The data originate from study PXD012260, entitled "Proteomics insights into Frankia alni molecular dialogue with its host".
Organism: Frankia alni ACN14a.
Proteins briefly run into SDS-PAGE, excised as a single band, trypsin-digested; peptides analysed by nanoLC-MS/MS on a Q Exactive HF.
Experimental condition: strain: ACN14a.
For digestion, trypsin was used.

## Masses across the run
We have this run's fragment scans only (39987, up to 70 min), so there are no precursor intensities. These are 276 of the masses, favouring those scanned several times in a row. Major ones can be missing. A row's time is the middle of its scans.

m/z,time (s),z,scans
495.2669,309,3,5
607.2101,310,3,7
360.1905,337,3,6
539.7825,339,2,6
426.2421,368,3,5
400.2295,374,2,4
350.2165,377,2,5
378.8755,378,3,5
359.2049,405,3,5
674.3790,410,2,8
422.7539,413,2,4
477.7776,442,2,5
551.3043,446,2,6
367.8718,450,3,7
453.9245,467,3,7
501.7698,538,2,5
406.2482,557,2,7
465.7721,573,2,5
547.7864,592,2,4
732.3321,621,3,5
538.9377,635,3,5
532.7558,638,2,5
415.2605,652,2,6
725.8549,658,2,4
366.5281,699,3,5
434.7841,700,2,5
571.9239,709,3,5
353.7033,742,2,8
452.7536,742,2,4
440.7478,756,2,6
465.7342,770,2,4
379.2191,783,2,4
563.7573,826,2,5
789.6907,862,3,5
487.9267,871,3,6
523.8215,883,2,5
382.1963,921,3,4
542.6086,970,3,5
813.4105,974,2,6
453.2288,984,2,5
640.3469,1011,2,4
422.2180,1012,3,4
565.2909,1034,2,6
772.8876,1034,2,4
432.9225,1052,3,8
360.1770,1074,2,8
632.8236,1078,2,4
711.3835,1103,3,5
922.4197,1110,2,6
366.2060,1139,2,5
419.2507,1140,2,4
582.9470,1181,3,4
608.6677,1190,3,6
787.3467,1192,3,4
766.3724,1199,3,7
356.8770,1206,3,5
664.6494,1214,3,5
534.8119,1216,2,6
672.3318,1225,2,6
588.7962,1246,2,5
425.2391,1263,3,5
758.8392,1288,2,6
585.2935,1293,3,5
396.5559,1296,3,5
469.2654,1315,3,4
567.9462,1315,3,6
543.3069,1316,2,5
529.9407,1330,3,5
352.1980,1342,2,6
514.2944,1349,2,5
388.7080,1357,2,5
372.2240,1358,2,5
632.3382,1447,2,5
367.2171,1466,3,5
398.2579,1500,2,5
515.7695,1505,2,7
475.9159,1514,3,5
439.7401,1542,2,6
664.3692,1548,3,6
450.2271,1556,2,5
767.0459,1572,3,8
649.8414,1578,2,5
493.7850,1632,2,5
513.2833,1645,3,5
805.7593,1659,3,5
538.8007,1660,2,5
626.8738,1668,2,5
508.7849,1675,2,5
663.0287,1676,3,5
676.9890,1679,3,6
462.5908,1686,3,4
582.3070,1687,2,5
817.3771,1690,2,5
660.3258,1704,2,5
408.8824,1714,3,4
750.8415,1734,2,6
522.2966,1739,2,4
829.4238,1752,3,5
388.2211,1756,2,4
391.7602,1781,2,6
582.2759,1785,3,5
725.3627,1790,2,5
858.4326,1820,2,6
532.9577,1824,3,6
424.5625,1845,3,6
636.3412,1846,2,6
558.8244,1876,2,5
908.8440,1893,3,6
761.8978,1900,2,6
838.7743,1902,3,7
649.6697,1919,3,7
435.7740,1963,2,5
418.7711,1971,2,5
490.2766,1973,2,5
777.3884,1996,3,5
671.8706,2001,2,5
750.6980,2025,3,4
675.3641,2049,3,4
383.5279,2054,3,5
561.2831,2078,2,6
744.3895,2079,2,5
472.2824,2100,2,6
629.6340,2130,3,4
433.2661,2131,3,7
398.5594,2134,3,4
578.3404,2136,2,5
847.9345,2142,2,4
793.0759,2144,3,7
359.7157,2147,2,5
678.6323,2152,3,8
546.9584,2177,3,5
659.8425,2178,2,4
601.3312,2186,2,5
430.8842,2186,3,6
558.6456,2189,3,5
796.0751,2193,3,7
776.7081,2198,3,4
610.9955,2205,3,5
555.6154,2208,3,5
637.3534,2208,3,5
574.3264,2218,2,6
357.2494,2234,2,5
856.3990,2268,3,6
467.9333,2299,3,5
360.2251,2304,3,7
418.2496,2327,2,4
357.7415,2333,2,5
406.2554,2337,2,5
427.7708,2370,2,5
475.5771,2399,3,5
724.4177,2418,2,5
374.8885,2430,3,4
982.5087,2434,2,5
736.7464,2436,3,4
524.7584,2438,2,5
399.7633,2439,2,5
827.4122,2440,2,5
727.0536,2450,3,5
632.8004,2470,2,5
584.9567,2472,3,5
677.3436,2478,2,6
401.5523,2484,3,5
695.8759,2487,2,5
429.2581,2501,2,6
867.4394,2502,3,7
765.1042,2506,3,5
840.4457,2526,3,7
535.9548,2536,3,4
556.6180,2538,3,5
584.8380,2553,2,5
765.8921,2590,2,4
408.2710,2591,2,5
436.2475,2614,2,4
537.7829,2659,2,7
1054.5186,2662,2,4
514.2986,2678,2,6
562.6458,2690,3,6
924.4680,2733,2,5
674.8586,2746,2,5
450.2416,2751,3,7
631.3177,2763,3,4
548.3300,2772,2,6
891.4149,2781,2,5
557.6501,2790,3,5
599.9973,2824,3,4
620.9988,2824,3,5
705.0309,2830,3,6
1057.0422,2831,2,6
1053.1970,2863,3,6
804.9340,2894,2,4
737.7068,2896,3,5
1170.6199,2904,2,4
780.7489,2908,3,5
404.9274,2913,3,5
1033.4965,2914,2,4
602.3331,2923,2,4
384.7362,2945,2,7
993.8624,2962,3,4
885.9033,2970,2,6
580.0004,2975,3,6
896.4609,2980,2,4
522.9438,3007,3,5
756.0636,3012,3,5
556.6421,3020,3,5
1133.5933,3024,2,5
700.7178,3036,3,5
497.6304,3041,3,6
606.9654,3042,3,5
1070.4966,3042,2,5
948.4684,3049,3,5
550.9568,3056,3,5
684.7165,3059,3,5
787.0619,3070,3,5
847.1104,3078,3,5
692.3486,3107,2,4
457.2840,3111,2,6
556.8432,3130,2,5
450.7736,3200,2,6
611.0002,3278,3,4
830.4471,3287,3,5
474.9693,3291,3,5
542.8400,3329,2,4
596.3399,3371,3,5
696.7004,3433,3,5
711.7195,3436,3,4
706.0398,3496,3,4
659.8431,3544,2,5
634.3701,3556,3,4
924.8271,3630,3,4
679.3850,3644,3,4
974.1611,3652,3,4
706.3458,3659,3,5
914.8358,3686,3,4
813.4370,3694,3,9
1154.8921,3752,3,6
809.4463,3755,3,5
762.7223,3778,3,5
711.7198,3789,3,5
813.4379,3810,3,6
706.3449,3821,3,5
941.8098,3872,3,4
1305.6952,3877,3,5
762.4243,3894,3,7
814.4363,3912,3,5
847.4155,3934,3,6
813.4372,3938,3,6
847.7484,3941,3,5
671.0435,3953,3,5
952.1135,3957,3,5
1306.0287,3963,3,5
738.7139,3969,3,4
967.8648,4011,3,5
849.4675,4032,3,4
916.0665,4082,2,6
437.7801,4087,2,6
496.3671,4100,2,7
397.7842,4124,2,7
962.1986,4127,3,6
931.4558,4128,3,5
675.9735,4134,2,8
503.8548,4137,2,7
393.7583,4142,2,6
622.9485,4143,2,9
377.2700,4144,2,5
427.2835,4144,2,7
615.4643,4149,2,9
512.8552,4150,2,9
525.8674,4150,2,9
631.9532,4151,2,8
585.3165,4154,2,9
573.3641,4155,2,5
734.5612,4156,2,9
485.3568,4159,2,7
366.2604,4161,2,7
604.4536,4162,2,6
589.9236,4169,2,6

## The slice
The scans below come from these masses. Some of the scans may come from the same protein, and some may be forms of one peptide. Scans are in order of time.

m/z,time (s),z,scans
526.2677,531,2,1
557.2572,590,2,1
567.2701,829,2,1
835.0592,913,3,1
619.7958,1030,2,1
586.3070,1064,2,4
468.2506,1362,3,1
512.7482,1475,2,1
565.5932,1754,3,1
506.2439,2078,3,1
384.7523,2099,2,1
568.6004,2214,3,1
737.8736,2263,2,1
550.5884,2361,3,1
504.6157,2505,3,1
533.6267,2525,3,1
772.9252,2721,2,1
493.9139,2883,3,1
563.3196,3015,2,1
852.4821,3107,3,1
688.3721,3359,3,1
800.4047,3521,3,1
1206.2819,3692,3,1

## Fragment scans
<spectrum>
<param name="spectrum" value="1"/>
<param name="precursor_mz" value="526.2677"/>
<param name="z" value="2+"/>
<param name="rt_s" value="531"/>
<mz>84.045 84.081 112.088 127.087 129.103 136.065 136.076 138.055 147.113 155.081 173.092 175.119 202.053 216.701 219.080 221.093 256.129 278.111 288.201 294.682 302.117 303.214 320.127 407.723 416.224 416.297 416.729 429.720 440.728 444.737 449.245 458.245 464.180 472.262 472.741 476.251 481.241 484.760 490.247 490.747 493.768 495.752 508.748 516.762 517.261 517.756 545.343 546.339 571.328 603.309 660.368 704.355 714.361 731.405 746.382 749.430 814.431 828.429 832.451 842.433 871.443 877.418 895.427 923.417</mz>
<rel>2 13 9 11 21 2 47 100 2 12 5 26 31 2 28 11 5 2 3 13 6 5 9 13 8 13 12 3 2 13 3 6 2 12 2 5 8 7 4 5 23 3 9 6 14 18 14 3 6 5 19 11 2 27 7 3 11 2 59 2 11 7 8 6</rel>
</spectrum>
Proposed peptide: AM[Oxidation]TADEIRK as its M+1 isotope (probable) / YGGGEVGTRR (unlikely)
Another sequence also explains some of the peaks.
Assigned peaks (first sequence):
y_1+: 147.113
y_2+: 303.214
y_3+: 416.297
y_4+: 545.343
y_5+: 660.368
y_6+: 731.405
y_7+: 832.451
y_7++: 416.729
y_8++: 490.247
b_2+: 219.080
b_3+: 320.127
y_1-H2O+: 129.103
y_7-H2O++: 407.723
y_8-CH4SO++: 458.245
y_8-H2O++: 481.241
b_2-CH4SO+: 155.081
b_3-CH4SO+: 256.129
b_3-H2O+: 302.117
p-CH4SO++: 493.768
p-H2O++: 516.762
Imm-E-H2O: 84.045
Imm-K-NH3: 84.081
Imm-R-NH3: 112.088
y_8++ isotope: 490.747
p-H2O++ isotope: 517.261

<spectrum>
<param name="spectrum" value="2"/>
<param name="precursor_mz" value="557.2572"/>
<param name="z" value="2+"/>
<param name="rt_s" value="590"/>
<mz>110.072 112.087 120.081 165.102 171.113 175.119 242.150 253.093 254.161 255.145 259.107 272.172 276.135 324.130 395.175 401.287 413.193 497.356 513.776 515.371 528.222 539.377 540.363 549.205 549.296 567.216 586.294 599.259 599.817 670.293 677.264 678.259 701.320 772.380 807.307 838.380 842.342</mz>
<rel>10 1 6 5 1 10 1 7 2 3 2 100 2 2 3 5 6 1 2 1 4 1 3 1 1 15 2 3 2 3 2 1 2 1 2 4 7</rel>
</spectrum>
Proposed peptide: FQHDAAGDPR (confident)
Assigned peaks:
y_1+: 175.119
y_2+: 272.172
y_6+: 586.294
y_7+: 701.320
y_8+: 838.380
b_2+: 276.135
b_3+: 413.193
b_4+: 528.222
b_5+: 599.259
b_6+: 670.293
b_8+: 842.342
y_2-H2O+: 254.161
y_2-NH3+: 255.145
b_2-NH3+: 259.107
internal HD: 253.093
internal HDA: 324.130
Imm-H: 110.072
Imm-R-NH3: 112.087
Imm-F: 120.081

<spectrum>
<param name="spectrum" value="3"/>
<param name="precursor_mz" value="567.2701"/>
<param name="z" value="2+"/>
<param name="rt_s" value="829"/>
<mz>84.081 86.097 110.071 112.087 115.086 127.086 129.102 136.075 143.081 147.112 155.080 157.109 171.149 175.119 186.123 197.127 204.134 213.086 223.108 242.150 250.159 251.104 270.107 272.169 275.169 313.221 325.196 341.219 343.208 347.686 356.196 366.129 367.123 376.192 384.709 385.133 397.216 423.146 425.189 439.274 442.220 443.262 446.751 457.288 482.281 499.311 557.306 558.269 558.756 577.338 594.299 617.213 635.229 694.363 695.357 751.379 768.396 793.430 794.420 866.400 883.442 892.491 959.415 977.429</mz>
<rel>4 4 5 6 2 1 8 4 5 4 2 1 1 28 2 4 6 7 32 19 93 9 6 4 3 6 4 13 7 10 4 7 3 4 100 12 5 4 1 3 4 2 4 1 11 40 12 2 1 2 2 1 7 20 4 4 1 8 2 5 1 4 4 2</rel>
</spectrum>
Proposed peptide: SYDGPDPARR (confident)
Assigned peaks:
y_1+: 175.119
y_4+: 499.311
y_6++: 356.196
y_7+: 768.396
y_7++: 384.709
y_8+: 883.442
y_8++: 442.220
b_2+: 251.104
b_3+: 366.129
b_4+: 423.146
b_6+: 635.229
b_9+: 959.415
y_1-H2O+: 157.109
y_4-NH3+: 482.281
y_6-NH3+: 694.363
y_6-NH3++: 347.686
y_7-NH3+: 751.379
y_7-NH3++: 376.192
y_8-NH3+: 866.400
b_6-H2O+: 617.213
a_2+: 223.108
p-H2O++: 558.269
p-NH3++: 558.756
internal GP-CO: 127.086
internal GP: 155.080
internal PD: 213.086
internal DGP: 270.107
internal PAR: 325.196
internal DGPD: 385.133
Imm-R-NH3: 112.087
Imm-Y: 136.075
Probably co-isolated: AAVVVHGGPAAGK/2 at m/z 567.33, with b_2+ 143.081, y_1+ 147.112, y_2+ 204.134, b_3+ 242.150, y_3+ 275.169, b_4+ 341.219, y_5+ 443.262, y_7+ 557.306, y_9+ 793.430

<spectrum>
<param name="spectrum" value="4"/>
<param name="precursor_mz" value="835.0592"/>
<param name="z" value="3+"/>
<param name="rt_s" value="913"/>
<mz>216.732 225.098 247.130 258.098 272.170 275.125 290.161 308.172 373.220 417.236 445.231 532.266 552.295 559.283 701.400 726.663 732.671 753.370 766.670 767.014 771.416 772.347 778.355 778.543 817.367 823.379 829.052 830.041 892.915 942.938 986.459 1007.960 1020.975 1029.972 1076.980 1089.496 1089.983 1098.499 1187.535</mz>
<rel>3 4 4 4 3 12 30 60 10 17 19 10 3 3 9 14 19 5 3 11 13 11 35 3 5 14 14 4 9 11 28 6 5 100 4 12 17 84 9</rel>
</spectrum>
Proposed peptide: GIHHSSTDYSTIGSSSGNRGETPR (probable)
Assigned peaks:
y_2+: 272.170
y_3+: 373.220
y_5+: 559.283
y_15++: 753.370
y_18++: 942.938
y_19++: 986.459
y_20++: 1029.972
y_21++: 1098.499
y_21+++: 732.671
y_22+++: 778.355
b_3+: 308.172
b_4+: 445.231
b_5+: 532.266
y_12-NH3+: 1187.535
y_21-H2O++: 1089.496
y_21-NH3++: 1089.983
b_3-H2O+: 290.161
a_4+: 417.236
p-H2O+++: 829.052
internal HS: 225.098
internal HH-CO: 247.130
internal HH: 275.125

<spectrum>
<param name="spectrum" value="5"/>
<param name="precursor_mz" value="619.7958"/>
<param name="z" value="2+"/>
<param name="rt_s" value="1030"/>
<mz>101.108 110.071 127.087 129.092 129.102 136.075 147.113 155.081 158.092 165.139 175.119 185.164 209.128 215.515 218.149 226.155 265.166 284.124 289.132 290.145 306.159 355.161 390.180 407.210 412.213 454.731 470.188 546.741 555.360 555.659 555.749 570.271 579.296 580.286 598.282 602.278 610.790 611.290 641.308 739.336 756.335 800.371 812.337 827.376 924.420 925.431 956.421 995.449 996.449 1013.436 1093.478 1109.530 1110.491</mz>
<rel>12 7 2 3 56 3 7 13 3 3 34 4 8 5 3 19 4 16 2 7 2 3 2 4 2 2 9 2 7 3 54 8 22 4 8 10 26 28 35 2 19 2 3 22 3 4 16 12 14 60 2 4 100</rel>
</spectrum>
Proposed peptide: KPGEADAYTMR (confident)
Assigned peaks:
y_1+: 175.119
y_2+: 306.159
y_3+: 407.210
y_4+: 570.271
y_5+: 641.308
y_6+: 756.335
y_7+: 827.376
y_8+: 956.421
y_9+: 1013.436
y_10+: 1110.491
y_10++: 555.749
b_2+: 226.155
b_6+: 598.282
y_1-NH3+: 158.092
y_2-NH3+: 289.132
y_3-NH3+: 390.180
y_10-H2O++: 546.741
b_2-NH3+: 209.128
b_3-H2O+: 265.166
a_1+: 101.108
p-H2O++: 610.790
internal PG-CO: 127.087
internal PG: 155.081
internal PGE: 284.124
internal PGEA: 355.161
internal PGEAD: 470.188
Imm-Y: 136.075
p-H2O++ isotope: 611.290

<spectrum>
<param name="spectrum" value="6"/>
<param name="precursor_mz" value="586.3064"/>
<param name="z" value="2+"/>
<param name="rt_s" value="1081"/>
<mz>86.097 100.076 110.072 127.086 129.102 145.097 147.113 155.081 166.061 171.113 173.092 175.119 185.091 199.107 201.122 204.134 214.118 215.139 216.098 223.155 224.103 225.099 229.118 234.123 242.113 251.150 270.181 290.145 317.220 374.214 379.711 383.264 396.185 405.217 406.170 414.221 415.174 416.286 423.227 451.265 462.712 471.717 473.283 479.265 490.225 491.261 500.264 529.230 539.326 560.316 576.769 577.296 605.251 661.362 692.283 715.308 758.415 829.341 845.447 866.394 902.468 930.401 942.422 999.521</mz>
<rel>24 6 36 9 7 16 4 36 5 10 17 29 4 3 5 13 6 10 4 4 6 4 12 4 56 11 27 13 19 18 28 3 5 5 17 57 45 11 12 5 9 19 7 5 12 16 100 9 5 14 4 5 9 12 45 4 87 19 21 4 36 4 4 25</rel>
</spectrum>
Proposed peptide: ATPGSPTSVGAAR (confident)
Assigned peaks:
y_1+: 175.119
y_4+: 374.214
y_5+: 473.283
y_6+: 560.316
y_7+: 661.362
y_8+: 758.415
y_8++: 379.711
y_9+: 845.447
y_9++: 423.227
y_10+: 902.468
y_11+: 999.521
y_11++: 500.264
b_2+: 173.092
y_9-H2O++: 414.221
y_11-H2O++: 491.261
b_2-H2O+: 155.081
b_5-H2O+: 396.185
a_2+: 145.097
p-H2O++: 577.296
internal TP-CO: 171.113
internal SP: 185.091
internal TP: 199.107
internal PGS-H2O: 224.103
internal PGS: 242.113
Probably co-isolated: IDIHSDAEDR/2 at m/z 585.77, with b_2+ 229.118, y_2+ 290.145, y_4+ 490.225, y_5+ 605.251, y_6+ 692.283, y_7+ 829.341, y_8+ 942.422

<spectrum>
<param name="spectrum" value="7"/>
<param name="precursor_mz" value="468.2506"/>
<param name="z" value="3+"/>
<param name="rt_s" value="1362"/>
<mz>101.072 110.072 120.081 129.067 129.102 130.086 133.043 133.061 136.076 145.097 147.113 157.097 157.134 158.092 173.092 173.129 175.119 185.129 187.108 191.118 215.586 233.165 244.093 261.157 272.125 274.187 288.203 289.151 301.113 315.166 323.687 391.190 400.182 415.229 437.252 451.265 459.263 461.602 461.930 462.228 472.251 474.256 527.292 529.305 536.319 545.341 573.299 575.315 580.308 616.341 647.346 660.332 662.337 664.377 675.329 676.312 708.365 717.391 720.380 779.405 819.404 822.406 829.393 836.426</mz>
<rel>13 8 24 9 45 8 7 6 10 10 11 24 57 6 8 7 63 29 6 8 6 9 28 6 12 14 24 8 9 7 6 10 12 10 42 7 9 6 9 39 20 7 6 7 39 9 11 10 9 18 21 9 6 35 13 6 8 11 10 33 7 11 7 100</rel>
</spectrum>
Proposed peptide: not identified

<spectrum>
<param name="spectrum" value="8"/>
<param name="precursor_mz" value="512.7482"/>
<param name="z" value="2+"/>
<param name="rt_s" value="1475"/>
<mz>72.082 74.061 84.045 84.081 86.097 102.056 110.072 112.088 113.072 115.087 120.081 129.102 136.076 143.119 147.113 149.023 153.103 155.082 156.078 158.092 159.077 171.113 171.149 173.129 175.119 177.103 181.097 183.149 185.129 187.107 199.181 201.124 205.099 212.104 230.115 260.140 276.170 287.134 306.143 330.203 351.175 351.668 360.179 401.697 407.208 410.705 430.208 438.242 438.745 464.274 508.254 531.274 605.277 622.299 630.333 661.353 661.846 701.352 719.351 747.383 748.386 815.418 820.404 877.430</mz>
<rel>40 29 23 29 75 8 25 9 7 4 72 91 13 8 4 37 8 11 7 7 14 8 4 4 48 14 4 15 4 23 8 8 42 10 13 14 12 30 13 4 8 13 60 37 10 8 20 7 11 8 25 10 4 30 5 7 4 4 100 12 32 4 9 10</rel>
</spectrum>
Proposed peptide: FGTPNTMTR (confident)
Assigned peaks:
y_1+: 175.119
y_2+: 276.170
y_3+: 407.208
y_4+: 508.254
y_5+: 622.299
y_6+: 719.351
y_6++: 360.179
y_7+: 820.404
y_7++: 410.705
y_8+: 877.430
b_2+: 205.099
b_3+: 306.143
y_1-NH3+: 158.092
y_5-NH3+: 605.277
y_6-H2O+: 701.352
y_6-H2O++: 351.175
y_6-NH3++: 351.668
y_7-H2O++: 401.697
y_8-H2O++: 430.208
a_2+: 177.103
internal GT: 159.077
internal PN: 212.104
Imm-T: 74.061
Imm-R-NH3: 112.088
Imm-F: 120.081

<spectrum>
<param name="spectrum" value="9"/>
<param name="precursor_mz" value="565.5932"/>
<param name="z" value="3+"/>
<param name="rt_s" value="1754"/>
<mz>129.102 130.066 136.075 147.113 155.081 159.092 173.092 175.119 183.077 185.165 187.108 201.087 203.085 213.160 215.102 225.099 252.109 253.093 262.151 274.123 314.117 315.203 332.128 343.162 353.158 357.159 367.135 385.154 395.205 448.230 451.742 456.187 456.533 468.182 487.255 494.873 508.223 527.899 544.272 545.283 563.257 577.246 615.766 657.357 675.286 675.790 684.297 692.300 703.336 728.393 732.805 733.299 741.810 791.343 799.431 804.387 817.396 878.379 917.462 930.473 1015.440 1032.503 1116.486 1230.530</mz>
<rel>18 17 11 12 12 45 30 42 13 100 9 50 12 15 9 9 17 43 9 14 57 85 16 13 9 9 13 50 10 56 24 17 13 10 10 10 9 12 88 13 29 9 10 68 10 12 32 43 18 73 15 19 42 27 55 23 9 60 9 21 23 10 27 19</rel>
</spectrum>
Proposed peptide: IVDHNTHWEDWSR (confident)
Assigned peaks:
y_1+: 175.119
y_2+: 262.151
y_3+: 448.230
y_4+: 563.257
y_5+: 692.300
y_6+: 878.379
y_7+: 1015.440
y_7++: 508.223
y_8+: 1116.486
y_9+: 1230.530
y_9++: 615.766
y_10++: 684.297
y_10+++: 456.533
y_11++: 741.810
y_11+++: 494.873
y_12++: 791.343
y_12+++: 527.899
b_2+: 213.160
b_7+: 817.396
y_10-NH3++: 675.790
y_11-H2O++: 732.805
y_11-NH3++: 733.299
a_2+: 185.165
internal HNT: 353.158
internal DHN: 367.135
internal DHNT: 468.182
Imm-W: 159.092
Probably co-isolated: EAMAALGGDPAK/2 at m/z 565.78, with y_1+ 147.113, b_2+ 201.087, y_3+ 315.203, b_3+ 332.128, y_6+ 544.272, y_7+ 657.357, y_8+ 728.393, y_9+ 799.431, y_10+ 930.473

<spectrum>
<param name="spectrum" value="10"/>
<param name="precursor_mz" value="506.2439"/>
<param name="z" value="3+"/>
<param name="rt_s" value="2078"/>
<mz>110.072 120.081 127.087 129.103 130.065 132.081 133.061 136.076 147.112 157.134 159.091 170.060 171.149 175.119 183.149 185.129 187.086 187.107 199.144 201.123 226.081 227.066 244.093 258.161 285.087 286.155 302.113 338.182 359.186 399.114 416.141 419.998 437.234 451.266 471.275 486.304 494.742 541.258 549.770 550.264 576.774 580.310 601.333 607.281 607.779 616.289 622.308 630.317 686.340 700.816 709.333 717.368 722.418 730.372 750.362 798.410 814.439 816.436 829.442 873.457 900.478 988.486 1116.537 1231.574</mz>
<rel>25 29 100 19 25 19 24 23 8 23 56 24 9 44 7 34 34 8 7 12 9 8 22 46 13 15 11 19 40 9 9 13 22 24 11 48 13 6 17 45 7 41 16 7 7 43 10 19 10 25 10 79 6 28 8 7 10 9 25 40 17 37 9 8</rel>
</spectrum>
Proposed peptide: VWDQDGVHEIYR (confident)
Assigned peaks:
y_1+: 175.119
y_2+: 338.182
y_3+: 451.266
y_4+: 580.310
y_5+: 717.368
y_5++: 359.186
y_6+: 816.436
y_7+: 873.457
y_7++: 437.234
y_8+: 988.486
y_8++: 494.742
y_9+: 1116.537
y_10+: 1231.574
y_10++: 616.289
y_11++: 709.333
b_2+: 286.155
y_9-H2O++: 549.770
y_9-NH3++: 550.264
y_10-H2O++: 607.281
y_10-NH3++: 607.779
y_11-NH3++: 700.816
a_2+: 258.161
internal DQ: 244.093
internal WD: 302.113
internal DQDG: 416.141
Imm-H: 110.072
Imm-Y: 136.076
Imm-W: 159.091

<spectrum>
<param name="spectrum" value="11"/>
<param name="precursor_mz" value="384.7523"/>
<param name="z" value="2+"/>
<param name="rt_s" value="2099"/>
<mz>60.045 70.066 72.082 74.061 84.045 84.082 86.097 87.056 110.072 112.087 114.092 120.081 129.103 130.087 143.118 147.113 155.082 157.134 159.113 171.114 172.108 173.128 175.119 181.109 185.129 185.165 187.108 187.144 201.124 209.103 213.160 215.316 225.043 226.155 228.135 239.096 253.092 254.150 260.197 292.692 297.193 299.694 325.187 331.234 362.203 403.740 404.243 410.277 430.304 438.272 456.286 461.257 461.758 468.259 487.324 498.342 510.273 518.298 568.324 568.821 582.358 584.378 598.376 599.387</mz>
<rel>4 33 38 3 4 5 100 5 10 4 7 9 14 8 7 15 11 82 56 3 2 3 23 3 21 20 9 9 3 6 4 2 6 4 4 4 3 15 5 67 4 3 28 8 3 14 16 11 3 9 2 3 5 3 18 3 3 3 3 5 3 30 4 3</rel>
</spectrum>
Proposed peptide: ALPGVALK (confident)
Assigned peaks:
y_1+: 147.113
y_2+: 260.197
y_3+: 331.234
y_4+: 430.304
y_5+: 487.324
y_6+: 584.378
y_6++: 292.692
b_2+: 185.129
b_5+: 438.272
y_1-H2O+: 129.103
y_1-NH3+: 130.087
a_2+: 157.134
a_5+: 410.277
internal VA-CO: 143.118
internal PG: 155.082
internal VA: 171.114
internal GVA: 228.135
internal PGV: 254.150
internal PGVA: 325.187
Imm-P: 70.066
Imm-V: 72.082
Imm-K-NH3: 84.082
Imm-L/I: 86.097

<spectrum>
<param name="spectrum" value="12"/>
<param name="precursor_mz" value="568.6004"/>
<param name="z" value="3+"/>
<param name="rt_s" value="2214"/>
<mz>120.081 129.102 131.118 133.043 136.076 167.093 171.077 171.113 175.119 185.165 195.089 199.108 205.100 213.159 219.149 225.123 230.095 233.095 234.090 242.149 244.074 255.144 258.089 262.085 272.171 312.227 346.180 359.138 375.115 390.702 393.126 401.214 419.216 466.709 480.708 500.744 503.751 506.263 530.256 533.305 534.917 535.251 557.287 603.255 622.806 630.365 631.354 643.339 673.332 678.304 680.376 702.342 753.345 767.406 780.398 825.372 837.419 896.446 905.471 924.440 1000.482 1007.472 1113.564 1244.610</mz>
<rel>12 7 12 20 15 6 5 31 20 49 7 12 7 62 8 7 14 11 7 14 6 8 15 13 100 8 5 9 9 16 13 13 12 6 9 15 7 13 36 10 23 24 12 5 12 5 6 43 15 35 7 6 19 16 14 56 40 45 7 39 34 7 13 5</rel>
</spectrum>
Proposed peptide: TPC[Carbamidomethyl]TMLYGHIEEPR (confident)
Assigned peaks:
y_1+: 175.119
y_2+: 272.171
y_3+: 401.214
y_4+: 530.256
y_5+: 643.339
y_6+: 780.398
y_6++: 390.702
y_7+: 837.419
y_7++: 419.216
y_8+: 1000.482
y_8++: 500.744
y_9+: 1113.564
y_9++: 557.287
y_10+: 1244.610
y_10++: 622.806
y_11++: 673.332
y_12++: 753.345
y_13+++: 534.917
b_2+: 199.108
b_3+: 359.138
y_2-NH3+: 255.144
a_2+: 171.113
internal GH-CO: 167.093
internal GH: 195.089
internal TM-CO: 205.100
internal PC[Carbamidomethyl]-CO: 230.095
internal TM: 233.095
internal C[Carbamidomethyl]T-CO: 234.090
internal C[Carbamidomethyl]T-H2O: 244.074
internal PC[Carbamidomethyl]: 258.089
internal C[Carbamidomethyl]T: 262.085
internal TML: 346.180
internal C[Carbamidomethyl]TM-H2O: 375.115
internal C[Carbamidomethyl]TM: 393.126
Imm-C(cam): 133.043
Imm-Y: 136.076
y_13+++ isotope: 535.251
Probably co-isolated: LQESFGLTSR/2 at m/z 569.30, with b_2+ 242.149, y_5+ 533.305, y_6+ 680.376, y_7+ 767.406, y_8+ 896.446

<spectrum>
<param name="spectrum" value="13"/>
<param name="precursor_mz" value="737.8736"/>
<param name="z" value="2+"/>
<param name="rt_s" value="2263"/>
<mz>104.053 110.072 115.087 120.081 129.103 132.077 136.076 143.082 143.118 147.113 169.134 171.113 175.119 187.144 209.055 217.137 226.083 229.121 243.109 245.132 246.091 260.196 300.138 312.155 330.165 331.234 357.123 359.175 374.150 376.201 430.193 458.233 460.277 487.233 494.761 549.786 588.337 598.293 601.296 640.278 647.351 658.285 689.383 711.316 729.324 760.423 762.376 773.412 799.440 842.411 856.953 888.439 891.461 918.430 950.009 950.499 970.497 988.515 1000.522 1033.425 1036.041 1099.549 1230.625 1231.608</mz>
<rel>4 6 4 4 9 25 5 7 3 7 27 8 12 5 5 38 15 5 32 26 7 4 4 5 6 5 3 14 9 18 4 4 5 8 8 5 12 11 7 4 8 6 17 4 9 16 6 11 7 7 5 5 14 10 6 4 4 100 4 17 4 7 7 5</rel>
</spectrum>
Proposed peptide: LMNQPMATGAEALK (confident)
Assigned peaks:
y_1+: 147.113
y_2+: 260.196
y_3+: 331.234
y_4+: 460.277
y_6+: 588.337
y_7+: 689.383
y_8+: 760.423
y_9+: 891.461
y_10+: 988.515
y_10++: 494.761
y_12+: 1230.625
b_2+: 245.132
b_3+: 359.175
b_4+: 487.233
y_1-H2O+: 129.103
y_10-H2O+: 970.497
y_11-NH3+: 1099.549
y_11-H2O++: 549.786
a_2+: 217.137
internal NQ: 243.109
internal MN: 246.091
internal PMA: 300.138
internal MNQ: 374.150
Imm-M: 104.053

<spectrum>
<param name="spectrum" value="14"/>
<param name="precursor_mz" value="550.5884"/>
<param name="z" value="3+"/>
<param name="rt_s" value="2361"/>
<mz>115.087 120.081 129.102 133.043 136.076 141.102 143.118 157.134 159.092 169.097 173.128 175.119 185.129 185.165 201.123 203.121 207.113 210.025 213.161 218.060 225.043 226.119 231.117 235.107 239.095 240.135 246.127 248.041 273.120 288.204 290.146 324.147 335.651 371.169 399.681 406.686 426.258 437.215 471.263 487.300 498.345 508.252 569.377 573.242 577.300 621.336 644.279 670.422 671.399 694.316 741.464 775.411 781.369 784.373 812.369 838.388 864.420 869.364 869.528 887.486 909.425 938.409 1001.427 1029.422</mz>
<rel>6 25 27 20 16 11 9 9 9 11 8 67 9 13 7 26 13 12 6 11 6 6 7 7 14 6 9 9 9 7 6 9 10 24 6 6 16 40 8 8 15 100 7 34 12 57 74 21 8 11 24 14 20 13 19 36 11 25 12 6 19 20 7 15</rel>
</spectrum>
Proposed peptide: WRDDAPAGC[Carbamidomethyl]LAFDR (confident)
Assigned peaks:
y_1+: 175.119
y_2+: 290.146
y_3+: 437.215
y_4+: 508.252
y_5+: 621.336
y_6+: 781.369
y_7+: 838.388
y_8+: 909.425
b_4+: 573.242
b_5+: 644.279
b_6++: 371.169
b_7+: 812.369
b_7++: 406.686
b_9+: 1029.422
y_2-NH3+: 273.120
a_7+: 784.373
a_9+: 1001.427
internal AP-CO: 141.102
internal LA-CO: 157.134
internal AP: 169.097
internal LA: 185.129
internal GC[Carbamidomethyl]: 218.060
internal PAG: 226.119
internal APA: 240.135
Imm-F: 120.081
Imm-C(cam): 133.043
Imm-W: 159.092

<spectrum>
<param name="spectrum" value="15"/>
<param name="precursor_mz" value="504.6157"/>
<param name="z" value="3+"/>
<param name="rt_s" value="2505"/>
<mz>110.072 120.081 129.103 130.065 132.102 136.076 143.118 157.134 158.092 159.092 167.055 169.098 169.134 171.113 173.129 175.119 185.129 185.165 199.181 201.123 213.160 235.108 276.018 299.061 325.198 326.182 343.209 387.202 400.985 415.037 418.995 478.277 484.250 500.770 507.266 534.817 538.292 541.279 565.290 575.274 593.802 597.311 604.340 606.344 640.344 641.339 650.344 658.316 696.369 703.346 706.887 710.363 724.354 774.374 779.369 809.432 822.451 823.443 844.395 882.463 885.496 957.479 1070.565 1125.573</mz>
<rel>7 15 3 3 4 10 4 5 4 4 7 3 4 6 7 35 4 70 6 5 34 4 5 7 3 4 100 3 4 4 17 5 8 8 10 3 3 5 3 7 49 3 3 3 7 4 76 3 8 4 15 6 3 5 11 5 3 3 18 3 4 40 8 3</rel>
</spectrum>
Proposed peptide: VLIGETWVRDPAR (confident)
Assigned peaks:
y_1+: 175.119
y_3+: 343.209
y_8++: 500.770
y_9++: 565.290
y_10++: 593.802
y_11++: 650.344
y_12++: 706.887
b_2+: 213.160
y_1-NH3+: 158.092
y_3-H2O+: 325.198
y_3-NH3+: 326.182
y_5-NH3+: 597.311
y_7-NH3+: 882.463
y_11-H2O++: 641.339
a_2+: 185.165
internal IG-CO: 143.118
internal PA: 169.098
internal IG: 171.113
internal TWV: 387.202
Imm-W: 159.092

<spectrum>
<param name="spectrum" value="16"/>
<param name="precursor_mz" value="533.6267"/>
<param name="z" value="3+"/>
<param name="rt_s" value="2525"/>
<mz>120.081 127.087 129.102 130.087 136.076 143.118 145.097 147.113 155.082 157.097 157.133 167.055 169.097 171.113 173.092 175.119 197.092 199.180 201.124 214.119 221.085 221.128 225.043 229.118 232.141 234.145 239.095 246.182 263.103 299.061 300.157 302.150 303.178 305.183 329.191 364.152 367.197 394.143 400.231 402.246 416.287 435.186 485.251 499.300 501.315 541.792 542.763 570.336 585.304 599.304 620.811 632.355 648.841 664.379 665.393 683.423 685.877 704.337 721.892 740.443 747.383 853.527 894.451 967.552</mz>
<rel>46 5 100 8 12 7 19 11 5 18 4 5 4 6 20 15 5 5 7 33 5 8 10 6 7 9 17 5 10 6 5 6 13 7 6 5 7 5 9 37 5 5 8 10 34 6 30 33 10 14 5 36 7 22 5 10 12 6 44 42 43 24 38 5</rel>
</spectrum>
Proposed peptide: GVDGFRIDVSHGLVK (confident)
Assigned peaks:
y_1+: 147.113
y_2+: 246.182
y_4+: 416.287
y_9+: 967.552
y_12++: 664.379
y_13++: 721.892
b_2+: 157.097
b_12++: 620.811
y_1-NH3+: 130.087
a_2+: 129.102
Imm-F: 120.081

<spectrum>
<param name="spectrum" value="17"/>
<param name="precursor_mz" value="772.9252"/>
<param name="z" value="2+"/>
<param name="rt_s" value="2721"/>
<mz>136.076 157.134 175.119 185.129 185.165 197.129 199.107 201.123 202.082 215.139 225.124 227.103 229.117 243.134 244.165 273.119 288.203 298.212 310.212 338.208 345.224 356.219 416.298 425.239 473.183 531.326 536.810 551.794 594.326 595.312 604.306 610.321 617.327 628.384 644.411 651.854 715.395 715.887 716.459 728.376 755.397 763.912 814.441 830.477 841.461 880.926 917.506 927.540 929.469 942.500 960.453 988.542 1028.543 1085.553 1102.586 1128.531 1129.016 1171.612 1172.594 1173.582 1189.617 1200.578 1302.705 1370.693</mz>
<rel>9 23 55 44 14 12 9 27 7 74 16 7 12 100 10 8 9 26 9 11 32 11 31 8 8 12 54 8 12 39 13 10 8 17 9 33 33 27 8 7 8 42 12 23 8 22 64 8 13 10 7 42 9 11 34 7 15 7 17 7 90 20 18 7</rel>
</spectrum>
Proposed peptide: no confident match

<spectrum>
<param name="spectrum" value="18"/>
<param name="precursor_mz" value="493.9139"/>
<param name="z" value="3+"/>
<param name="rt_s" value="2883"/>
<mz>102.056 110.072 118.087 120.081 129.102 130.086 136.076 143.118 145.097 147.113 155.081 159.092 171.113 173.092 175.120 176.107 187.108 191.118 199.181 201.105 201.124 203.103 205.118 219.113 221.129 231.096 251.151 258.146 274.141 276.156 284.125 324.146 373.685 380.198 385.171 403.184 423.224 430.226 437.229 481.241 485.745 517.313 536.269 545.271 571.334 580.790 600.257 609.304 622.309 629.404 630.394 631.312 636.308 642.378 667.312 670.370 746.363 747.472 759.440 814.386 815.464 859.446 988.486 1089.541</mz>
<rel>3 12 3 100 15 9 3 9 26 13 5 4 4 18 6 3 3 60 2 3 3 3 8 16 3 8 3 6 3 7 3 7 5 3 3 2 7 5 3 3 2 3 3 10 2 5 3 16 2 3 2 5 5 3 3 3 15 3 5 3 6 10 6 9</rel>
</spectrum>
Proposed peptide: AFTATEIHWFEK (confident)
Assigned peaks:
y_1+: 147.113
y_2+: 276.156
y_3+: 423.224
y_4+: 609.304
y_5+: 746.363
y_5++: 373.685
y_6+: 859.446
y_6++: 430.226
y_7+: 988.486
y_8+: 1089.541
y_8++: 545.271
y_9++: 580.790
y_10++: 631.312
b_2+: 219.113
b_11++: 667.312
y_1-H2O+: 129.102
y_1-NH3+: 130.086
y_2-H2O+: 258.146
y_7-H2O++: 485.745
y_8-H2O++: 536.269
y_10-H2O++: 622.309
b_2-H2O+: 201.105
a_2+: 191.118
internal TA-CO: 145.097
internal TA-H2O: 155.081
internal TA: 173.092
internal TE-CO: 203.103
internal TE: 231.096
internal IH: 251.151
internal TAT: 274.141
internal HW: 324.146
internal TATE: 403.184
internal IHW: 437.229
internal TEIH: 481.241
internal HWFE: 600.257
Imm-E: 102.056
Imm-H: 110.072
Imm-F: 120.081
Imm-W: 159.092

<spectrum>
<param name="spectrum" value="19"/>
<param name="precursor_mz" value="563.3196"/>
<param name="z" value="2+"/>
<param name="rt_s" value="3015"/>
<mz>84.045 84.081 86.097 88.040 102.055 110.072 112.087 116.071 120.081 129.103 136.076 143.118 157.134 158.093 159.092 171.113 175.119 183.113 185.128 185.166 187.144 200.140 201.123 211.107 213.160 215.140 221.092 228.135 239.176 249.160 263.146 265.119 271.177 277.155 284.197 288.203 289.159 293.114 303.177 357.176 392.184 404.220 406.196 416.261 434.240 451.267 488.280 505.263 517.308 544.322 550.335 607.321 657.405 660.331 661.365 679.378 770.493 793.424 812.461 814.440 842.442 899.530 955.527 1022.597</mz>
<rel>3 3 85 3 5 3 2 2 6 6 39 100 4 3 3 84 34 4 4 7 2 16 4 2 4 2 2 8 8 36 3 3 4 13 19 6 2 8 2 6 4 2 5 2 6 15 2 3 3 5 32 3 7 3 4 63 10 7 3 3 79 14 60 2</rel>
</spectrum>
Proposed peptide: AVLYEVYLR (confident)
Assigned peaks:
y_1+: 175.119
y_2+: 288.203
y_3+: 451.267
y_4+: 550.335
y_5+: 679.378
y_6+: 842.442
y_7+: 955.527
b_2+: 171.113
b_3+: 284.197
y_1-NH3+: 158.093
y_2-NH3+: 271.177
y_3-NH3+: 434.240
y_5-H2O+: 661.365
a_2+: 143.118
internal VL-CO: 185.166
internal VL: 213.160
internal LY-CO: 249.160
internal YE-CO: 265.119
internal LY: 277.155
internal YE: 293.114
internal YEV: 392.184
internal LYE: 406.196
internal VLYE: 505.263
Imm-E-H2O: 84.045
Imm-L/I: 86.097
Imm-E: 102.055
Imm-R-NH3: 112.087
Imm-Y: 136.076

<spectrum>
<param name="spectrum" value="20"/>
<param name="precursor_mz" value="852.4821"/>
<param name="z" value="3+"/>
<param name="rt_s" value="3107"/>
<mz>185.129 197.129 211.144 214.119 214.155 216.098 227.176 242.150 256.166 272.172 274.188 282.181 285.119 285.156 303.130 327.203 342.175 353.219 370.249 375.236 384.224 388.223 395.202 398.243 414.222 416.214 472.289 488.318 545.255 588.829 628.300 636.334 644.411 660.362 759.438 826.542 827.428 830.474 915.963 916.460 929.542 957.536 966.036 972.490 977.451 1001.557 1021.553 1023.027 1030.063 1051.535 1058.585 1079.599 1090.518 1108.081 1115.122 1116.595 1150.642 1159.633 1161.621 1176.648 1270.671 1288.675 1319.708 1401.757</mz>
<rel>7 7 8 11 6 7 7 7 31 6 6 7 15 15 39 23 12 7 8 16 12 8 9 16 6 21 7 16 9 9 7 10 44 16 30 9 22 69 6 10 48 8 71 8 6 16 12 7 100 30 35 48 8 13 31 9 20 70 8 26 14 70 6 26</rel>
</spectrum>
Proposed peptide: AALAAVGAPATWVLANHDVVRPVTR (probable)
Assigned peaks:
y_3+: 375.236
y_4+: 472.289
y_17++: 966.036
y_18++: 1001.557
y_19++: 1030.063
y_20++: 1079.599
y_21++: 1115.122
y_22++: 1150.642
b_3+: 256.166
b_4+: 327.203
b_5+: 398.243
y_17-NH3++: 957.536
y_19-NH3++: 1021.553
internal AAV: 242.150

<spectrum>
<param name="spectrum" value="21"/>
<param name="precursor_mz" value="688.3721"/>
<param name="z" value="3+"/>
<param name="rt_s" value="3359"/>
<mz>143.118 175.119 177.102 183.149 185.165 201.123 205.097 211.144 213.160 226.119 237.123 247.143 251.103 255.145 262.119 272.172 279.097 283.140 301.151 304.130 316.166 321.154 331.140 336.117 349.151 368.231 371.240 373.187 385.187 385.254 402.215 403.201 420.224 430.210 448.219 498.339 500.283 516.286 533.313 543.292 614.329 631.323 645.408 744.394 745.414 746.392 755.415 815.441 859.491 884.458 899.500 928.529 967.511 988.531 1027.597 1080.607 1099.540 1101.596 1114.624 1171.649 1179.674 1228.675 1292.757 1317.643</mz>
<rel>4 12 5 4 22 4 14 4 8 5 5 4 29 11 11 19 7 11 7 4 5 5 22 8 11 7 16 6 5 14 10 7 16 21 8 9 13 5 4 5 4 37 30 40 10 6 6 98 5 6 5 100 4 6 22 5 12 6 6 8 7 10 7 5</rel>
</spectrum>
Proposed peptide: LRELQDETGGFAVFIPLR as its M+2 isotope (probable)
Assigned peaks:
y_1+: 175.119
y_3+: 385.254
y_4+: 498.339
y_5+: 645.408
b_7+: 884.458
b_10+: 1099.540
b_12+: 1317.643
y_3-NH3+: 368.231
a_3+: 371.240

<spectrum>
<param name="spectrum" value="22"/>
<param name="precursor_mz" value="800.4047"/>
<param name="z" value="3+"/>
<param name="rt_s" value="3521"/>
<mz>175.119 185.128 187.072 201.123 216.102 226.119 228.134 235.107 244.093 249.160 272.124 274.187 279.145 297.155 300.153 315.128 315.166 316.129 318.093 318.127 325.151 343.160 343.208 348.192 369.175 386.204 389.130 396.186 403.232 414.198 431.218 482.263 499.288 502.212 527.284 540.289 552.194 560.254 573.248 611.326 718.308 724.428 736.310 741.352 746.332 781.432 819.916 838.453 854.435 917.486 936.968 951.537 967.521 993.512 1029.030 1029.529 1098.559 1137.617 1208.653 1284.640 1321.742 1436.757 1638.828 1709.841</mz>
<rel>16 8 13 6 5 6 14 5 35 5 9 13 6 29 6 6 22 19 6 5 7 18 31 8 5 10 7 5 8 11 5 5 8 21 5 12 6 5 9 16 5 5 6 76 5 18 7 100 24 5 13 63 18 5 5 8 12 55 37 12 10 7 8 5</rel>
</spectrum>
Proposed peptide: ADGVALYASDDLAWLGGLAHEVR (confident)
Assigned peaks:
y_1+: 175.119
y_2+: 274.187
y_3+: 403.232
y_4+: 540.289
y_5+: 611.326
y_7+: 781.432
y_8+: 838.453
y_9+: 951.537
y_10+: 1137.617
y_11+: 1208.653
y_12+: 1321.742
y_13+: 1436.757
y_15+: 1638.828
y_15++: 819.916
y_17++: 936.968
y_18++: 993.512
y_19++: 1029.030
b_2+: 187.072
b_3+: 244.093
b_4+: 343.160
b_5+: 414.198
b_6+: 527.284
y_3-NH3+: 386.204
y_21-NH3++: 1098.559
b_4-H2O+: 325.151
b_5-H2O+: 396.186
a_4+: 315.166
a_6+: 499.288
internal AL: 185.128
internal GVA: 228.134
internal YA: 235.107
internal DGV: 272.124
internal DLA: 300.153
internal SDD: 318.093
internal ALY: 348.192
internal ASDD: 389.130
y_19++ isotope: 1029.529

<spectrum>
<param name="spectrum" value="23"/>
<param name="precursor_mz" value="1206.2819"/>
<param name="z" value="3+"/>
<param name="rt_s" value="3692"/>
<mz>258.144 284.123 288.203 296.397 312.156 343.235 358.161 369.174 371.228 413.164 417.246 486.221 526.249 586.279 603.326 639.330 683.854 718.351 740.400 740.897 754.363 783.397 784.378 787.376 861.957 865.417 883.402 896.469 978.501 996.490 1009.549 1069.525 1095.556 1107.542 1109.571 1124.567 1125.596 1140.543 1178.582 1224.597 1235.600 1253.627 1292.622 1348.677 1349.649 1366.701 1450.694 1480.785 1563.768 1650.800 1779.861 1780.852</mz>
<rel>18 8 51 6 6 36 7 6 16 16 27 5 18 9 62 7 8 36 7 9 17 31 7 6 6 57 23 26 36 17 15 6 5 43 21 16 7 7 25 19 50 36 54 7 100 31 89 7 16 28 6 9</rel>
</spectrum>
Proposed peptide: ISGLPADEILDELIDAGLESLTGGGAEIFDWEIR as its M+2 isotope (confident)
Assigned peaks:
y_2+: 288.203
y_3+: 417.246
y_4+: 603.326
y_5+: 718.351
y_6+: 865.417
y_7+: 978.501
y_8+: 1107.542
y_9+: 1178.582
y_10+: 1235.600
y_11+: 1292.622
y_12+: 1349.649
y_13+: 1450.694
y_14+: 1563.768
y_15+: 1650.800
y_16+: 1779.861
b_3+: 258.144
b_4+: 371.228
b_8+: 783.397
b_9+: 896.469
b_10+: 1009.549
b_11+: 1124.567
b_12+: 1253.627
b_13+: 1366.701
b_13-H2O+: 1348.677
a_4+: 343.235
internal PAD: 284.123
internal DEI: 358.161
internal PADE: 413.164
internal PADEI: 526.249
internal PADEIL: 639.330
y_16+ isotope: 1780.852

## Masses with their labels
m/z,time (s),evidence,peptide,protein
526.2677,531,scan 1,AM[Oxidation]TADEIRK as its M+1 isotope,rplJ
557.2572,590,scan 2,FQHDAAGDPR,mqnE
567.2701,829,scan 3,SYDGPDPARR,mqnE
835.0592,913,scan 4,GIHHSSTDYSTIGSSSGNRGETPR,aglA
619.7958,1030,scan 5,KPGEADAYTMR,mqnE
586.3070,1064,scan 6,ATPGSPTSVGAAR,aglA
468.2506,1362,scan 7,unknown,-
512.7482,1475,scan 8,FGTPNTMTR,mqnE
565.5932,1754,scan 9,IVDHNTHWEDWSR,mqnE
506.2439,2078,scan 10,VWDQDGVHEIYR,aglA
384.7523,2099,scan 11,ALPGVALK,mqnE
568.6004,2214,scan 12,TPC[Carbamidomethyl]TMLYGHIEEPR,mqnE
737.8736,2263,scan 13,LMNQPMATGAEALK,mqnE
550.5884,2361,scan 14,WRDDAPAGC[Carbamidomethyl]LAFDR,aglA
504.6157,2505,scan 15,VLIGETWVRDPAR,aglA
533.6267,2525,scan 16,GVDGFRIDVSHGLVK,aglA
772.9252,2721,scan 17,unknown,-
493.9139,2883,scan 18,AFTATEIHWFEK,mqnE
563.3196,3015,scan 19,AVLYEVYLR,aglA
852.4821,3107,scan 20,AALAAVGAPATWVLANHDVVRPVTR,aglA
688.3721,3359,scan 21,LRELQDETGGFAVFIPLR as its M+2 isotope,mqnE
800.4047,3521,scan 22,ADGVALYASDDLAWLGGLAHEVR,mqnE
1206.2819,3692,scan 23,ISGLPADEILDELIDAGLESLTGGGAEIFDWEIR as its M+2 isotope,mqnE

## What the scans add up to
- Scans 2, 3, 5, 8, 9, 11, 12, 13, 18, 21, 22 and 23: 12 peptides of Aminodeoxyfutalosine synthase (mqnE, Q0RRZ0). These scans cover residues 30-52, 86-96, 140-193, 196-208, 220-233, 242-269, 272-285, 339-347 and 373-382 of its 390 residues.
- Scans 4, 6, 10, 14, 15, 16, 19 and 20: 8 peptides of Alpha-1,4-glucosidase (aglA, Q0RPN5). These scans cover residues 2-25, 42-50, 228-242, 268-279, 297-309, 346-370, 502-515 and 536-548 of its 596 residues.